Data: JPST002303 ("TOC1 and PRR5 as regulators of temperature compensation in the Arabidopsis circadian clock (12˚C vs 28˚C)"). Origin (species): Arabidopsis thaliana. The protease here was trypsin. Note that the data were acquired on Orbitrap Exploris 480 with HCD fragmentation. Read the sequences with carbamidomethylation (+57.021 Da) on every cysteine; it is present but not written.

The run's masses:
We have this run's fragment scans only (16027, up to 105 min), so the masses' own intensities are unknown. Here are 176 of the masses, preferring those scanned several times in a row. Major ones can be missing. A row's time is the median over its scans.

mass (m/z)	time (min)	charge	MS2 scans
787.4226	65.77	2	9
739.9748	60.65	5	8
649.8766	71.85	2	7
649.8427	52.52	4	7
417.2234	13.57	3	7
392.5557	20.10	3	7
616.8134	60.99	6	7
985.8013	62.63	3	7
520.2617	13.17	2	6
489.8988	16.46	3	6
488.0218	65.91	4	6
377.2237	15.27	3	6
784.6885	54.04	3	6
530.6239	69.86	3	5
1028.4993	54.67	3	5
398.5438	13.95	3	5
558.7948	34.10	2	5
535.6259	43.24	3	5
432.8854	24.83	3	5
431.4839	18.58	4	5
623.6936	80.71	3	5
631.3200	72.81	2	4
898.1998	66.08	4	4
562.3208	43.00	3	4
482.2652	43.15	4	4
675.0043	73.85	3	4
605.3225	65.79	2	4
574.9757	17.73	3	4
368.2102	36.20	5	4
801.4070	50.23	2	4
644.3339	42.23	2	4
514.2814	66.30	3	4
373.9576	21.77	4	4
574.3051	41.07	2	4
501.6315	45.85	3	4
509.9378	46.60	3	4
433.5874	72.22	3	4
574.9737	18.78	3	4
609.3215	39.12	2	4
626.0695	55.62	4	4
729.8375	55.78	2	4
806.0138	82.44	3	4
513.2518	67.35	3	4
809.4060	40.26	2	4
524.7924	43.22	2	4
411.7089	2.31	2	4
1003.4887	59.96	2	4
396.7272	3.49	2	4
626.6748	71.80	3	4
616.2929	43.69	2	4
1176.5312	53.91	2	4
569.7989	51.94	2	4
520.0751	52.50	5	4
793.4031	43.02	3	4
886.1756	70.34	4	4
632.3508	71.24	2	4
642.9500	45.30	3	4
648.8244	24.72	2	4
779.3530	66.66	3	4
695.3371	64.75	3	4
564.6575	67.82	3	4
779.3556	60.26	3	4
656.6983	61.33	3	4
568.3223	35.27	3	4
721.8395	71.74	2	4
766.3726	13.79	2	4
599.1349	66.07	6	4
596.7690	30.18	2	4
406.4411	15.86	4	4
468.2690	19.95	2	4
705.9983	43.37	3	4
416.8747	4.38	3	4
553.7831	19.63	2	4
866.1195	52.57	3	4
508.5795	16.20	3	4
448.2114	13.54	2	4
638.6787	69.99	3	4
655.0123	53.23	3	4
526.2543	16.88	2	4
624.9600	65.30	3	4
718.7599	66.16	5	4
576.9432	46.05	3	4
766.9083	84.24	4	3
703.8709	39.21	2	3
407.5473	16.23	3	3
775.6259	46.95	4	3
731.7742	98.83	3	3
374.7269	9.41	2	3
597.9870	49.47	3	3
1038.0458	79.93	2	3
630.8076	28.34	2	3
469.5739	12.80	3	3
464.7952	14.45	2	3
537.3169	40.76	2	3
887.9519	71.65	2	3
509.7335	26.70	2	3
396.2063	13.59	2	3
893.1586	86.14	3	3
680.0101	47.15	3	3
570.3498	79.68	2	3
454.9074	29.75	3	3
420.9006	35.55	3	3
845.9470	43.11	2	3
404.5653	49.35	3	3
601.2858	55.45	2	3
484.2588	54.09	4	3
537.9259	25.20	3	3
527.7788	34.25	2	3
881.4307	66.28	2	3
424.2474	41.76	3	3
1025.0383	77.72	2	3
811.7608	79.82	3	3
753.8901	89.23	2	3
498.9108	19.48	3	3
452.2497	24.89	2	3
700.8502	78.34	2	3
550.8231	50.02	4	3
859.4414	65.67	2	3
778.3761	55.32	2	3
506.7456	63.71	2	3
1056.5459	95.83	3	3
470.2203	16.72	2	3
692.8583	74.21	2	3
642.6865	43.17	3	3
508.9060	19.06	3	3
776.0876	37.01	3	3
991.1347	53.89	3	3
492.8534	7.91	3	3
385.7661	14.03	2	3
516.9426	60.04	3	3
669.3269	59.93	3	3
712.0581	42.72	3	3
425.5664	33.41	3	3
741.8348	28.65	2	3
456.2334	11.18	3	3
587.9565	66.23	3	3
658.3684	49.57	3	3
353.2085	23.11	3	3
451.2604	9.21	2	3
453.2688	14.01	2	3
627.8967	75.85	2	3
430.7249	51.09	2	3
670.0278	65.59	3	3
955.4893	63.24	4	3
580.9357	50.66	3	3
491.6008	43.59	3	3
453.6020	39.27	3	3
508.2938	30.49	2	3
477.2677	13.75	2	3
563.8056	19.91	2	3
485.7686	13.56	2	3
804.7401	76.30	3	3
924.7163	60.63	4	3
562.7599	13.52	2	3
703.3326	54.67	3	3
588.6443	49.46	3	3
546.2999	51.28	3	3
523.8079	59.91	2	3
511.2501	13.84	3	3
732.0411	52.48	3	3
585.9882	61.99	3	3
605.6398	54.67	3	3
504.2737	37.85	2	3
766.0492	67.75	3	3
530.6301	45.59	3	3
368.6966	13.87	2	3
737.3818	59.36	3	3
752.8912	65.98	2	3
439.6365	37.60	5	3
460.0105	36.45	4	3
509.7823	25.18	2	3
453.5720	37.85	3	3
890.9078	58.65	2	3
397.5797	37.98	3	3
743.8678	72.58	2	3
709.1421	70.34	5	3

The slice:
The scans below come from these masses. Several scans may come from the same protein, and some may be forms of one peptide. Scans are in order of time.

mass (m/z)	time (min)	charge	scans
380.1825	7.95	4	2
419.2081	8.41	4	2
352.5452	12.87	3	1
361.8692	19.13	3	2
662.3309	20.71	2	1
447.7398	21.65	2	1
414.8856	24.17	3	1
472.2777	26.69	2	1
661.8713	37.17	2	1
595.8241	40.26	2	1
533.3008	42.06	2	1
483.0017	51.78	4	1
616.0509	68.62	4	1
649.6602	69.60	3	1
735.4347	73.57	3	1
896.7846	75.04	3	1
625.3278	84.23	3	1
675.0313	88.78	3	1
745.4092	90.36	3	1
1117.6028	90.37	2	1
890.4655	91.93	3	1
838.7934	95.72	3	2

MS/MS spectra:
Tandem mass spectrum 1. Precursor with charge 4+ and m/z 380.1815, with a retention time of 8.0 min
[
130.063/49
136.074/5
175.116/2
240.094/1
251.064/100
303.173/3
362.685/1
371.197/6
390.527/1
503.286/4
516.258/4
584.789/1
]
Interpreted peaks: 175.116 y1, 303.173 y2, 516.258 y9^2, 584.789 y10^2, 136.074 imm(Y)
Likeliest peptide: YDAHSGGEREIQR
Reliability: 90%
Alternative assignments: nothing close
Protein: 26S proteasome regulatory subunit 4 homolog A (RPT2A, Q9SZD4)

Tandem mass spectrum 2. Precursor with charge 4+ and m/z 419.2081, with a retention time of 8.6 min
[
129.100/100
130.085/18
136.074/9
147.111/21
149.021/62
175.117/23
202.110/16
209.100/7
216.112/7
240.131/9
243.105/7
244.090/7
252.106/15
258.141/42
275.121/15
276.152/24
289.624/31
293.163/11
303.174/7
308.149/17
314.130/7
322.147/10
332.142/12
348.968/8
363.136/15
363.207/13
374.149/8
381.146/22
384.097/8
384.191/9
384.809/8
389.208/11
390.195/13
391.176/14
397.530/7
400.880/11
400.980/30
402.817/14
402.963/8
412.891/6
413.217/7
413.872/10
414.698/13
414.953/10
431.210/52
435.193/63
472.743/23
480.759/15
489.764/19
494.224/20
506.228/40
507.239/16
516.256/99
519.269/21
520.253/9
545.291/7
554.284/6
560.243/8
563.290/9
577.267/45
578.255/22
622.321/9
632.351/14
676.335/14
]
Compared with scan 1, this peptide measures about 156.11 Da heavier. Shared peaks include that scan's y1, y2 and y9^2.
Interpreted peaks: 175.117 y1, 303.174 y2, 545.291 y4, 472.743 y8^2, 516.256 y9^2, 390.195 y10^3, 413.872 y11^3, 435.193 b3, 506.228 b4, 322.147 b5^2, 414.698 precursor-18^4, 244.090 internal GGE, 136.074 imm(Y)
Likeliest peptide: RYDAHSGGEREIQR
Reliability: 90%
Alternative assignments: nothing close
Protein: 26S proteasome regulatory subunit 4 homolog A (RPT2A, Q9SZD4)

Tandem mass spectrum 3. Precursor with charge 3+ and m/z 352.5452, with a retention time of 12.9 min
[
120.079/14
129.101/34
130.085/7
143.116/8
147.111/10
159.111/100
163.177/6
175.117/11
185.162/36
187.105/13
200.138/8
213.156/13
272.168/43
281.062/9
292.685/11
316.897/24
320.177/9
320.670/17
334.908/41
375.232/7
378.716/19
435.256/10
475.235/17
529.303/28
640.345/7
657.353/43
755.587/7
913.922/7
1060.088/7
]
Interpreted peaks: 175.117 y1, 272.168 y2, 529.303 y4, 657.353 y5, 378.716 y6^2, 435.256 y7^2, 187.105 b2, 320.177 y5-18^2, 320.670 y5-17^2, 159.111 a2, 185.162 internal VL-28, 213.156 internal VL
Likeliest peptide: SVLVQKEPR
Reliability: 99%
Alternative assignments: nothing close
Protein: 2-hydroxyacyl-CoA lyase (HACL, Q9LF46)

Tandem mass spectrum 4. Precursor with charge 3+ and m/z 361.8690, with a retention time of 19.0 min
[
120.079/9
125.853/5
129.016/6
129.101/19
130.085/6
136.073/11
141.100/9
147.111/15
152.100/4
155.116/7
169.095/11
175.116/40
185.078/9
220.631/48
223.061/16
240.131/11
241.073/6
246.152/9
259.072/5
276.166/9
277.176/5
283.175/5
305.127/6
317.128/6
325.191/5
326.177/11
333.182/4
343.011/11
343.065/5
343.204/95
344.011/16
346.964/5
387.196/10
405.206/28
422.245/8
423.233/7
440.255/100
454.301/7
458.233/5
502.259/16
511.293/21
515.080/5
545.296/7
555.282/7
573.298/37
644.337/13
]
Interpreted peaks: 175.116 y1, 246.152 y2, 343.204 y3, 440.255 y4, 220.631 y4^2, 511.293 y5, 276.166 b2, 405.206 b3, 502.259 b4, 573.298 b5, 644.337 b6, 325.191 y3-18, 326.177 y3-17, 422.245 y4-18, 423.233 y4-17, 387.196 b3-18, 555.282 b5-18, 545.296 a5, 141.100 internal PA-28, 169.095 internal PA, 240.131 internal PAA, 120.079 imm(F)
Likeliest peptide: KFEPAAPPAR
Reliability: 99%
Alternative assignments: nothing close
Protein: 26S proteasome regulatory subunit 4 homolog A (RPT2A, Q9SZD4) (or a close relative)

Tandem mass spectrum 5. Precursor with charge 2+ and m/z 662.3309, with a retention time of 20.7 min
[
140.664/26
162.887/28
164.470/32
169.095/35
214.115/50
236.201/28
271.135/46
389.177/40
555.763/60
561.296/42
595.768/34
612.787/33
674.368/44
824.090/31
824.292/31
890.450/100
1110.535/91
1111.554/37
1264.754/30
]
Interpreted peaks: 561.296 y4, 674.368 y5, 890.450 y7, 1110.535 y9, 555.763 y9^2, 612.787 y10^2, 214.115 b2, 271.135 b3
Likeliest peptide: VNGYSEIEREK
Reliability: 99%
Alternative assignments: nothing close
Protein: ATP synthase subunit b, chloroplastic (atpF, P56759)

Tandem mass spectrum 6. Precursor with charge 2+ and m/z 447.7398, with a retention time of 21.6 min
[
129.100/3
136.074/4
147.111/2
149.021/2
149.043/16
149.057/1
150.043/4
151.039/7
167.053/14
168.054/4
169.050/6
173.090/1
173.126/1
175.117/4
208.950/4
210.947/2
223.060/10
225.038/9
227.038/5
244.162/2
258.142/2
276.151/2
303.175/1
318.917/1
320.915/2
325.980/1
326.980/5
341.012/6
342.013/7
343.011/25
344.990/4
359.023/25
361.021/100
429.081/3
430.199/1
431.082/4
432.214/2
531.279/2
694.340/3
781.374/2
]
Interpreted peaks: 175.117 y1, 303.175 y3, 432.214 y4, 531.279 y5, 694.340 y6, 781.374 y7, 173.126 a2, 136.074 imm(Y)
Likeliest peptide: LSYVEGAR
Reliability: 90%
Alternative assignments: nothing close
Protein: NAD(P)-binding Rossmann-fold superfamily protein (At3g20790, A0A384L043)

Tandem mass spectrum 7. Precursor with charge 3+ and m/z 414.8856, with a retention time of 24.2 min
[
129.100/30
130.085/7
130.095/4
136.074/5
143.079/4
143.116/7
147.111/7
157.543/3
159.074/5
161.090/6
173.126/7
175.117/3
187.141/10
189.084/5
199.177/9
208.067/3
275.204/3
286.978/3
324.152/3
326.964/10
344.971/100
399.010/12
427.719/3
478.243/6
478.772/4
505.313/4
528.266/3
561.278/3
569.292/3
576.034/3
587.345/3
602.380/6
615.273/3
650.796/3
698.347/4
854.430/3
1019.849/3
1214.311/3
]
Interpreted peaks: 147.111 y1, 275.204 y2, 698.347 y5, 854.430 y7, 427.719 y7^2, 478.243 y8^2, 189.084 b2, 129.100 y1-18, 130.085 y1-17, 569.292 y10-18^2, 161.090 a2
Likeliest peptide: STVTGVEM[+15.9949]FKK
Reliability: 99%
Alternative assignments: nothing close
Protein: Elongation factor Tu, mitochondrial (TUFA, Q9ZT91)

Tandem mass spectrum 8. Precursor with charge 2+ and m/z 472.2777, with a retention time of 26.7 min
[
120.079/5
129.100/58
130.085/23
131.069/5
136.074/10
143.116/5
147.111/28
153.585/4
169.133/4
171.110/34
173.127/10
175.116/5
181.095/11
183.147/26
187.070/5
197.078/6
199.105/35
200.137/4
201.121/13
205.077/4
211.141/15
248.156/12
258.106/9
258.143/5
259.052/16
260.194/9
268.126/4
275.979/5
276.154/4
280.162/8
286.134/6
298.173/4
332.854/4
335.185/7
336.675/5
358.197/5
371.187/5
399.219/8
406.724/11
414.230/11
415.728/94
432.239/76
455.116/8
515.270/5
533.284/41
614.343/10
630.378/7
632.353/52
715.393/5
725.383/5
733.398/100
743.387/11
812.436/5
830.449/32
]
Interpreted peaks: 147.111 y1, 248.156 y2, 335.185 y3, 432.239 y4, 533.284 y5, 632.353 y6, 733.398 y7, 830.449 y8, 415.728 y8^2, 211.141 b2, 129.100 y1-18, 130.085 y1-17, 414.230 y4-18, 515.270 y5-18, 258.143 y5-18^2, 614.343 y6-18, 715.393 y7-18, 358.197 y7-18^2, 812.436 y8-18, 406.724 y8-18^2, 183.147 a2, 171.110 internal PT-28, 173.127 internal TV-28, 181.095 internal PT-18, 199.105 internal PT, 201.121 internal TV, 268.126 internal TPS-18, 280.162 internal PTV-18, 286.134 internal TPS, 298.173 internal PTV, 399.219 internal PTVT
Likeliest peptide: LPTVTPSTK
Reliability: 99%
Alternative assignments: nothing close
Protein: 26S proteasome regulatory subunit 4 homolog A (RPT2A, Q9SZD4) (or a close relative)

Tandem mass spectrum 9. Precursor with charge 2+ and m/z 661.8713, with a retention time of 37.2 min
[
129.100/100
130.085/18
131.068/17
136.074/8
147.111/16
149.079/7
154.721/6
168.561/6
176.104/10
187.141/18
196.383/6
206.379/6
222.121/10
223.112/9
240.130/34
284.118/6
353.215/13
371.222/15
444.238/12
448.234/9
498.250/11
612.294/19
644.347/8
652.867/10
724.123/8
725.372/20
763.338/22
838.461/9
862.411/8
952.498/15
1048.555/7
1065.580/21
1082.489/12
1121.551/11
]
Interpreted peaks: 147.111 y1, 498.250 y4, 612.294 y5, 725.372 y6, 838.461 y7, 952.498 y8, 1065.580 y9, 371.222 b3, 129.100 y1-18, 130.085 y1-17, 1048.555 y9-17, 240.130 b2-18, 353.215 b3-18, 136.074 imm(Y)
Likeliest peptide: EKLNLINSTYK
Reliability: 99%
Alternative assignments: nothing close
Protein: ATP synthase subunit b, chloroplastic (atpF, P56759)

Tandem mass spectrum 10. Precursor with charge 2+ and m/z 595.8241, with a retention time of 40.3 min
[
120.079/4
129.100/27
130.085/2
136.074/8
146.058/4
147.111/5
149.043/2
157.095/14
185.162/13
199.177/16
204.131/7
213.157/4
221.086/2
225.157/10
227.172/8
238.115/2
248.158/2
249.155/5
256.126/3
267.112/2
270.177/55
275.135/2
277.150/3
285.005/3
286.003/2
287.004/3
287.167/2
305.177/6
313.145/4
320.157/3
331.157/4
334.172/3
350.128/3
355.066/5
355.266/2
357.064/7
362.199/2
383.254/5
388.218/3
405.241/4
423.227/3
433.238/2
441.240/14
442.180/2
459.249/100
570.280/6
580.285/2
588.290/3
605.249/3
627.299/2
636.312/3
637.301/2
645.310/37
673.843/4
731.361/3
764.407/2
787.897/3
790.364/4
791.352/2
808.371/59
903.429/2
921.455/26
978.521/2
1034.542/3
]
Interpreted peaks: 147.111 y1, 204.131 y2, 305.177 y3, 362.199 y4, 459.249 y5, 588.290 y6, 645.310 y7, 808.371 y8, 921.455 y9, 1034.542 y10, 157.095 b2, 270.177 b3, 130.085 y1-17, 287.167 y3-18, 441.240 y5-18, 570.280 y6-18, 627.299 y7-18, 790.364 y8-18, 791.352 y8-17, 129.100 a2, 185.162 internal VI-28, 199.177 internal IL-28, 213.157 internal VI, 227.172 internal IL, 238.115 internal PGT-18, 249.155 internal LY-28, 256.126 internal PGT, 277.150 internal LY, 313.145 internal PGTG, 334.172 internal LYG, 350.128 internal YGE, 136.074 imm(Y)
Likeliest peptide: GVILYGEPGTGK
Reliability: 99%
Alternative assignments: nothing close
Protein: 26S proteasome regulatory subunit 4 homolog A (RPT2A, Q9SZD4) (or a close relative)

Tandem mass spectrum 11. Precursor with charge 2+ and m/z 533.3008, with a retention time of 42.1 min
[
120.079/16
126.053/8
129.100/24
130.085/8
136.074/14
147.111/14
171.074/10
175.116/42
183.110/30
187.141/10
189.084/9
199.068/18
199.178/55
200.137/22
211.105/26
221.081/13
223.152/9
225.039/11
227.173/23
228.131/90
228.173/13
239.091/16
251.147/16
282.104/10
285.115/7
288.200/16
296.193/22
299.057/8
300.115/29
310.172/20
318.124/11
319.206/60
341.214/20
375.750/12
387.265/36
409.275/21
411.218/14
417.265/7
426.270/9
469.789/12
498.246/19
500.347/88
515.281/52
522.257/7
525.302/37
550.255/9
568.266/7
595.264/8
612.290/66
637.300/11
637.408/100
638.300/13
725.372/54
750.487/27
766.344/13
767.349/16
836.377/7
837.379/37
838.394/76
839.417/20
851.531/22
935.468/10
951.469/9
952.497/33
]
Against scan 9, the neutral mass is about 257.14 Da lighter. Recurring here: scan 9's y1, y4, y5, y6 and y8.
Interpreted peaks: 147.111 y1, 310.172 y2, 411.218 y3, 498.246 y4, 612.290 y5, 725.372 y6, 952.497 y8, 228.131 b2, 341.214 b3, 129.100 y1-18, 130.085 y1-17, 595.264 y5-17, 935.468 y8-17, 211.105 b2-17, 200.137 a2, 136.074 imm(Y)
Likeliest peptide: LNLINSTYK
Reliability: 99%
Alternative assignments: nothing close
Protein: ATP synthase subunit b, chloroplastic (atpF, P56759)

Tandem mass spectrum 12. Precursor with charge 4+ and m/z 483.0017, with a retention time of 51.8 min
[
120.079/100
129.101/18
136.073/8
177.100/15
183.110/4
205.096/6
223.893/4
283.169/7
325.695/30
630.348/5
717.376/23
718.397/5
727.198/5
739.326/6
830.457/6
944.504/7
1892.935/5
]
Interpreted peaks: 630.348 y5, 717.376 y6, 830.457 y7, 944.504 y8, 205.096 b2, 129.101 y1-18, 177.100 a2, 120.079 imm(F), 136.073 imm(Y)
Likeliest peptide: FGFNKYEVNLSTRPEK
Reliability: 90%
Alternative assignments: nothing close
Protein: Threonine--tRNA ligase, chloroplastic/mitochondrial 2 (EMB2761, F4IFC5)

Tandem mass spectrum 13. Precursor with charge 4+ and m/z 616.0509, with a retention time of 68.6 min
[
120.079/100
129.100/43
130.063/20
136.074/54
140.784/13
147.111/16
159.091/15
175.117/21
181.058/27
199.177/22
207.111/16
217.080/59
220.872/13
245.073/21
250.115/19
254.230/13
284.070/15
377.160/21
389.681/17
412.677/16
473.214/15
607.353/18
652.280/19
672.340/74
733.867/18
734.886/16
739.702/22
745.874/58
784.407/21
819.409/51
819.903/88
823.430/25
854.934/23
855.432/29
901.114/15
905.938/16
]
Interpreted peaks: 175.117 y1, 823.430 y6, 672.340 y10^2, 745.874 y11^2, 819.409 y12^2, 854.934 y13^2, 739.702 y18^3, 245.073 b2, 652.280 b6, 377.160 b7^2, 412.677 b8^2, 217.080 a2, 120.079 imm(F), 136.074 imm(Y), 855.432 y13^2 iso1
Likeliest peptide: DEGGRHTAFFSNYRPQFYLR
Reliability: 90%
Alternative assignments: nothing close
Protein: Elongation factor Tu, mitochondrial (TUFA, Q9ZT91)

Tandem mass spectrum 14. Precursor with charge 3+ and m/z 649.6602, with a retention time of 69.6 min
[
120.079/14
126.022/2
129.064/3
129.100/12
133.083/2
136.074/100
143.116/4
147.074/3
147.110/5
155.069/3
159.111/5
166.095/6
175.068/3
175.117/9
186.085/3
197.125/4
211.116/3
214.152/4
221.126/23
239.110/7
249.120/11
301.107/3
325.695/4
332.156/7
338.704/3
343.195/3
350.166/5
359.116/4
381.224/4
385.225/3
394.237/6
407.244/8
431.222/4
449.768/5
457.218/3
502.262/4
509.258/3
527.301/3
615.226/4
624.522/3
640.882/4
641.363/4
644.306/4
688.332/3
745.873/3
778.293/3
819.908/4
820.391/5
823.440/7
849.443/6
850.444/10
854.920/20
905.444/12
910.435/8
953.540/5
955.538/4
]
Relative to scan 13, this peptide measures about 514.22 Da lighter. Shared peaks include that scan's y1, y6, y11^2 and y13^2.
Interpreted peaks: 175.117 y1, 823.440 y6, 745.873 y11^2, 854.920 y13^2, 905.444 y14^2, 239.110 b2, 457.218 b4, 211.116 a2, 120.079 imm(F), 136.074 imm(Y)
Likeliest peptide: HTAFFSNYRPQFYLR
Reliability: 90%
Alternative assignments: nothing close
Protein: Elongation factor Tu, mitochondrial (TUFA, Q9ZT91)

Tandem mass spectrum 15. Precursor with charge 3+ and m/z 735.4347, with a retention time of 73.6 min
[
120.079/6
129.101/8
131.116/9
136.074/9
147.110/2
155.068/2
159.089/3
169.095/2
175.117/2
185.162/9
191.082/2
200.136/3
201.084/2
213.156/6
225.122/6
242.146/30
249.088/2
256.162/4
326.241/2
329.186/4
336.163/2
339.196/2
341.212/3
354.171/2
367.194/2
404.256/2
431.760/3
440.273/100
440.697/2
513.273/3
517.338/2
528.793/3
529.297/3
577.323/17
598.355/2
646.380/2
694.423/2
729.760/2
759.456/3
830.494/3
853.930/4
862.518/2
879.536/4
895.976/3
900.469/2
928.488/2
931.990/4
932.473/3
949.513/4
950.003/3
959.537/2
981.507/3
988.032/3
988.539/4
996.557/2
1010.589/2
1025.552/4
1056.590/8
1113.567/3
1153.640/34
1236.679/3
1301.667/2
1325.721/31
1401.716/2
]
Interpreted peaks: 175.117 y1, 329.186 y3, 879.536 y8, 440.273 y8^2, 996.557 y18^2, 213.156 b2, 326.241 b3, 1010.589 b9, 1325.721 b12, 694.423 y6-17, 862.518 y8-17, 431.760 y8-17^2, 895.976 y16-17^2, 988.032 y18-17^2, 185.162 a2, 729.760 precursor-17^3, 169.095 internal PA, 513.273 internal NRIE, 988.539 y18-17^2 iso1
Likeliest peptide: VILATNRIESLDPALLRPGR
Reliability: 90%
Alternative assignments: nothing close
Protein: 26S proteasome regulatory subunit 4 homolog A (RPT2A, Q9SZD4) (or a close relative)
Probable co-eluting peptide: IQVGVFSATM[+15.9949]PPEALEITRK (3+), giving 147.110 y1, 242.146 b2, 341.212 b3, 404.256 y3, 517.338 y4, 646.380 y5, 759.456 y6, 830.494 y7, 959.537 y8, 1056.590 y9, 1153.640 y10, 1401.716 y12

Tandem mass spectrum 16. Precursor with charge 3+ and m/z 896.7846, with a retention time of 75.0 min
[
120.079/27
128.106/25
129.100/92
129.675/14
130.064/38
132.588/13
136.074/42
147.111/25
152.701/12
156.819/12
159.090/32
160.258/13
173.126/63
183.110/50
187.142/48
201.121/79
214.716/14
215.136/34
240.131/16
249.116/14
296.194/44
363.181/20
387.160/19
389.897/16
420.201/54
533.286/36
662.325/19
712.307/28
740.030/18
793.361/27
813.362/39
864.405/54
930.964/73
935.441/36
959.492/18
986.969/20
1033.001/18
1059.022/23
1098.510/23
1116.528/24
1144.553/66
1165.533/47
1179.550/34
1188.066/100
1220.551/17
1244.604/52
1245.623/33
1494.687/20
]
Interpreted peaks: 147.111 y1, 363.181 y3, 420.201 y4, 533.286 y5, 662.325 y6, 793.361 y7, 864.405 y8, 935.441 y9, 1165.533 y11, 1494.687 y14, 930.964 y17^2, 1059.022 y19^2, 1144.553 y21^2, 1188.066 y22^2, 1244.604 y23^2, 201.121 b2, 129.100 y1-18, 130.064 y2-17^2, 1179.550 y22-17^2, 183.110 b2-18, 296.194 b3-18, 173.126 a2, 187.142 internal TL-28, 215.136 internal TL, 387.160 internal SGNQ
Likeliest peptide: VTLSGNQQPIRTDITEAAMELGSEK
Reliability: 99%
Alternative assignments: nothing close
Protein: Nucleoid-associated protein At2g24020, chloroplastic (STIC2, O82230)

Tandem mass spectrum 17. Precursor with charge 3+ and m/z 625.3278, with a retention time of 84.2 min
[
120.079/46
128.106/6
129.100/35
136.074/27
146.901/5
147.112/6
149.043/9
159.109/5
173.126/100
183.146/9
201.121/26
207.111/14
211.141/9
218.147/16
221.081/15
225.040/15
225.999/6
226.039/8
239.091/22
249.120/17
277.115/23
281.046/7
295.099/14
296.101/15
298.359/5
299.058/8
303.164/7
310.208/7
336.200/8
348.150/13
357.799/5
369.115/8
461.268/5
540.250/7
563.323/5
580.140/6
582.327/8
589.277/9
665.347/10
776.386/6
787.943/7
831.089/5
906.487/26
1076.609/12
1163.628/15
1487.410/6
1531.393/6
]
Interpreted peaks: 147.112 y1, 218.147 y2, 461.268 y4, 665.347 y6, 906.487 y8, 1076.609 y10, 1163.628 y11, 582.327 y11^2, 201.121 b2, 129.100 y1-18, 776.386 y7-17, 173.126 a2, 249.120 internal FE-28, 277.115 internal FE, 348.150 internal FEA, 120.079 imm(F), 136.074 imm(Y)
Likeliest peptide: SIFEAYSGILQGFKDAK
Reliability: 90%
Alternative assignments: nothing close
Protein: Importin N-terminal domain-containing protein (AN1_LOCUS12188, A0A654F5A9)

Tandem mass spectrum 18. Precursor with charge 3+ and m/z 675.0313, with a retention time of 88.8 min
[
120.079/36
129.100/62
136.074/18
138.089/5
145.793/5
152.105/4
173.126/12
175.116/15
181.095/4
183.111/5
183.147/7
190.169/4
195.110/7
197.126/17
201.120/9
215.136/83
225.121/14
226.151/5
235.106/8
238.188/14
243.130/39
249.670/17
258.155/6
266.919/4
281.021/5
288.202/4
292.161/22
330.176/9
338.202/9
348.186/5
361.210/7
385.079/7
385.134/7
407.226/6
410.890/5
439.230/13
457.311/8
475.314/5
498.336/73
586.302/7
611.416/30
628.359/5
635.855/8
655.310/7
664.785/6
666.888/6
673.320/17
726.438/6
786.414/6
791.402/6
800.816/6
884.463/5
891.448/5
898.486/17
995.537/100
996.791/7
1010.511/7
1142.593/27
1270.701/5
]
Interpreted peaks: 175.116 y1, 288.202 y2, 498.336 y4, 249.670 y4^2, 611.416 y5, 726.438 y6, 898.486 y8, 995.537 y9, 1142.593 y10, 1270.701 y11, 635.855 y11^2, 243.130 b2, 225.121 b2-18, 338.202 b3-18, 1010.511 b8-18, 215.136 a2, 173.126 internal LS-28, 183.111 internal LS-18, 201.120 internal LS, 235.106 internal SF, 292.161 internal YK, 330.176 internal LSF-18, 348.186 internal LSF, 439.230 internal FYK, 120.079 imm(F), 136.074 imm(Y)
Likeliest peptide: ELLSFYKFPGDDIPIIR
Reliability: 99%
Alternative assignments: nothing close
Protein: Elongation factor Tu, mitochondrial (TUFA, Q9ZT91)

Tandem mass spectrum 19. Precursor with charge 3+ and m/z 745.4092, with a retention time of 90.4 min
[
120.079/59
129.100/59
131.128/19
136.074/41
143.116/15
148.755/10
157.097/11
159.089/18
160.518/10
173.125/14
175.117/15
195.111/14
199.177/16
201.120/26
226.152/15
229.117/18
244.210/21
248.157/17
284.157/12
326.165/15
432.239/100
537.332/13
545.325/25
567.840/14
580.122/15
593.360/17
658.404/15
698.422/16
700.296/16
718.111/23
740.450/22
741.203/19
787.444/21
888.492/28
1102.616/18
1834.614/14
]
Interpreted peaks: 248.157 y2, 432.239 y4, 545.325 y5, 658.404 y6, 787.444 y7, 888.492 y8, 1102.616 y10, 229.117 b2, 129.100 y1-18, 201.120 a2
Likeliest peptide: IDTDSSVLTTVTLTEILPSTK
Reliability: 90%
Alternative assignments: nothing close
Protein: Mitochondrial outer membrane protein porin 2 (VDAC2, Q9FJX3)

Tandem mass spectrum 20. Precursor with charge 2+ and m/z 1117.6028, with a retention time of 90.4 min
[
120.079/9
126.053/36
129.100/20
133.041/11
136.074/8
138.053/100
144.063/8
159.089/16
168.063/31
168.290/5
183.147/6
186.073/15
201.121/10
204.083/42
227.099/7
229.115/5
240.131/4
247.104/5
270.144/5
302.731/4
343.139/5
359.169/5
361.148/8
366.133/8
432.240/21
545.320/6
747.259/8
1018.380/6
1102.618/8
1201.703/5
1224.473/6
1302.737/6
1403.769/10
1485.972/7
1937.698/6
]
The same neutral mass as scan 19, in a different charge state and at about the same time. Shared peaks include that scan's b2, y4, y5 and y10.
Interpreted peaks: 432.240 y4, 545.320 y5, 1102.618 y10, 1201.703 y11, 1302.737 y12, 1403.769 y13, 229.115 b2, 129.100 y1-18, 201.121 a2
Likeliest peptide: IDTDSSVLTTVTLTEILPSTK
Reliability: 90%
Alternative assignments: nothing close
Protein: Mitochondrial outer membrane protein porin 2 (VDAC2, Q9FJX3)

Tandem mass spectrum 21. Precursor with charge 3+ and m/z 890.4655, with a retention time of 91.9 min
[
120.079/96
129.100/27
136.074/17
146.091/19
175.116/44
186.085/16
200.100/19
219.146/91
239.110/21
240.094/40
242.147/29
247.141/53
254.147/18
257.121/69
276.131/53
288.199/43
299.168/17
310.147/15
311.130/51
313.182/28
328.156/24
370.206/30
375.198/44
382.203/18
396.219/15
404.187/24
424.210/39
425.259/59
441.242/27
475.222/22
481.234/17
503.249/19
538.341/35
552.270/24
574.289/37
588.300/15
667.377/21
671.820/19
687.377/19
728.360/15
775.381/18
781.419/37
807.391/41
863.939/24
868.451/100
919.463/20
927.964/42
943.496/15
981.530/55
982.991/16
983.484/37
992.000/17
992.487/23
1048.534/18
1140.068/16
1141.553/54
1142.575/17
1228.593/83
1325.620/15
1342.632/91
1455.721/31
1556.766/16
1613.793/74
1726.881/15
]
Interpreted peaks: 175.116 y1, 288.199 y2, 425.259 y3, 538.341 y4, 667.377 y5, 781.419 y6, 868.451 y7, 981.530 y8, 1141.553 y9, 1228.593 y10, 1342.632 y11, 671.820 y11^2, 1455.721 y12, 728.360 y12^2, 1556.766 y13, 1613.793 y14, 807.391 y14^2, 1726.881 y15, 863.939 y15^2, 927.964 y17^2, 992.000 y18^2, 1048.534 y19^2, 247.141 b2, 375.198 b3, 503.249 b4, 574.289 b5, 687.377 b6, 943.496 b9, 382.203 y6-18^2, 1325.620 y11-17, 919.463 y17-17^2, 982.991 y18-18^2, 983.484 y18-17^2, 219.146 a2, 186.085 internal QG, 200.100 internal QA, 242.147 internal LQ, 257.121 internal QQ, 276.131 internal FQ, 299.168 internal LQG, 313.182 internal QAL, 328.156 internal QQA, 370.206 internal ALQG, 404.187 internal FQQ, 441.242 internal QQAL, 475.222 internal FQQA, 120.079 imm(F)
Likeliest peptide: VFQQALQGAIGTLNSCLSNELHLR
Reliability: 99%
Alternative assignments: nothing close
Protein: ATP synthase subunit b, chloroplastic (atpF, P56759)

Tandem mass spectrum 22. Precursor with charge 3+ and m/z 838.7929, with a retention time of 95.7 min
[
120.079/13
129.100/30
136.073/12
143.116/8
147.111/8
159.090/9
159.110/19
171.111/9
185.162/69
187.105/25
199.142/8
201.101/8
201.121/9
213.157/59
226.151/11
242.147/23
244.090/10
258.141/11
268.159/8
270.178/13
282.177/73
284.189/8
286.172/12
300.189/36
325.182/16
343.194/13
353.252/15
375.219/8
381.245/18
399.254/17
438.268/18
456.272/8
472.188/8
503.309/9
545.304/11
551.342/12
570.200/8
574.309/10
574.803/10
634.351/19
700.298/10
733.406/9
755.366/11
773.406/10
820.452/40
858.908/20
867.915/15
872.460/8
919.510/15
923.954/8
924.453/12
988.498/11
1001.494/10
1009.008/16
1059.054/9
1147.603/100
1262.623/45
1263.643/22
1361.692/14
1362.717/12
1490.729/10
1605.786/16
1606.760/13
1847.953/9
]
Interpreted peaks: 147.111 y1, 375.219 y3, 503.309 y4, 634.351 y5, 733.406 y6, 820.452 y7, 919.510 y8, 1147.603 y10, 574.309 y10^2, 1262.623 y11, 1361.692 y12, 1490.729 y13, 1605.786 y14, 923.954 y16^2, 1009.008 y18^2, 213.157 b2, 300.189 b3, 399.254 b4, 129.100 y1-18, 258.141 y2-18, 858.908 y15-17^2, 282.177 b3-18, 381.245 b4-18, 185.162 a2, 143.116 internal GI-28, 159.110 internal SV-28, 171.111 internal GI, 187.105 internal SV, 199.142 internal VV, 201.121 internal LS, 242.147 internal LQ, 244.090 internal QD, 270.178 internal VGI, 286.172 internal SVV, 343.194 internal SVVG, 924.453 y16^2 iso1
Likeliest peptide: VLSVVGILQDEVDPMVSVMKVEK
Reliability: 99%
Alternative assignments: nothing close
Protein: 26S proteasome regulatory subunit 4 homolog A (RPT2A, Q9SZD4) (or a close relative)

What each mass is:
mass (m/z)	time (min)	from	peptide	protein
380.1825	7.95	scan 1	YDAHSGGEREIQR	RPT2A
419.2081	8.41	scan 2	RYDAHSGGEREIQR	RPT2A
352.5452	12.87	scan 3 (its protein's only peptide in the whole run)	SVLVQKEPR	HACL (rests on one peptide)
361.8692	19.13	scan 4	KFEPAAPPAR	RPT2A (or a close relative)
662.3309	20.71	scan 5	VNGYSEIEREK	atpF
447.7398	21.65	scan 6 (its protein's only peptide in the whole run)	LSYVEGAR	NAD(P)-binding Rossmann-fold superfamily protein (A0A384L043) (rests on one peptide)
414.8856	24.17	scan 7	STVTGVEM[+15.9949]FKK	TUFA
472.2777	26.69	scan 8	LPTVTPSTK	RPT2A (or a close relative)
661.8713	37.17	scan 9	EKLNLINSTYK	atpF
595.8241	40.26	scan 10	GVILYGEPGTGK	RPT2A (or a close relative)
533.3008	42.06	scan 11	LNLINSTYK	atpF
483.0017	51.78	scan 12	FGFNKYEVNLSTRPEK	EMB2761
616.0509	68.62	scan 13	DEGGRHTAFFSNYRPQFYLR	TUFA
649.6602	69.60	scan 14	HTAFFSNYRPQFYLR	TUFA
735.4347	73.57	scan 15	VILATNRIESLDPALLRPGR	RPT2A (or a close relative)
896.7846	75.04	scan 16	VTLSGNQQPIRTDITEAAMELGSEK	STIC2
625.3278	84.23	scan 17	SIFEAYSGILQGFKDAK	Importin N-terminal domain-containing protein (A0A654F5A9)
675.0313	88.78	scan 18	ELLSFYKFPGDDIPIIR	TUFA
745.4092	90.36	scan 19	IDTDSSVLTTVTLTEILPSTK	VDAC2
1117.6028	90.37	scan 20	IDTDSSVLTTVTLTEILPSTK	VDAC2
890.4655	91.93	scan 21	VFQQALQGAIGTLNSCLSNELHLR	atpF
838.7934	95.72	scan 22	VLSVVGILQDEVDPMVSVMKVEK	RPT2A (or a close relative)

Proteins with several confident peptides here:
- Scans 1, 2, 4, 8, 10, 15 and 22: 7 peptides of 26S proteasome regulatory subunit 4 homolog A (RPT2A, Q9SZD4). These scans cover residues 26-35, 52-60, 159-181, 224-235, 297-310 and 330-349 of its 443 residues. 5 of the peptides could also come from a close relative.
- Scans 5, 9, 11 and 21: 4 peptides of ATP synthase subunit b, chloroplastic (atpF, P56759). These scans cover residues 97-116 and 144-167 of its 184 residues.
- Scans 7, 13, 14 and 18: 4 peptides of Elongation factor Tu, mitochondrial (TUFA, Q9ZT91). These scans cover residues 211-227, 314-324 and 375-394 of its 454 residues.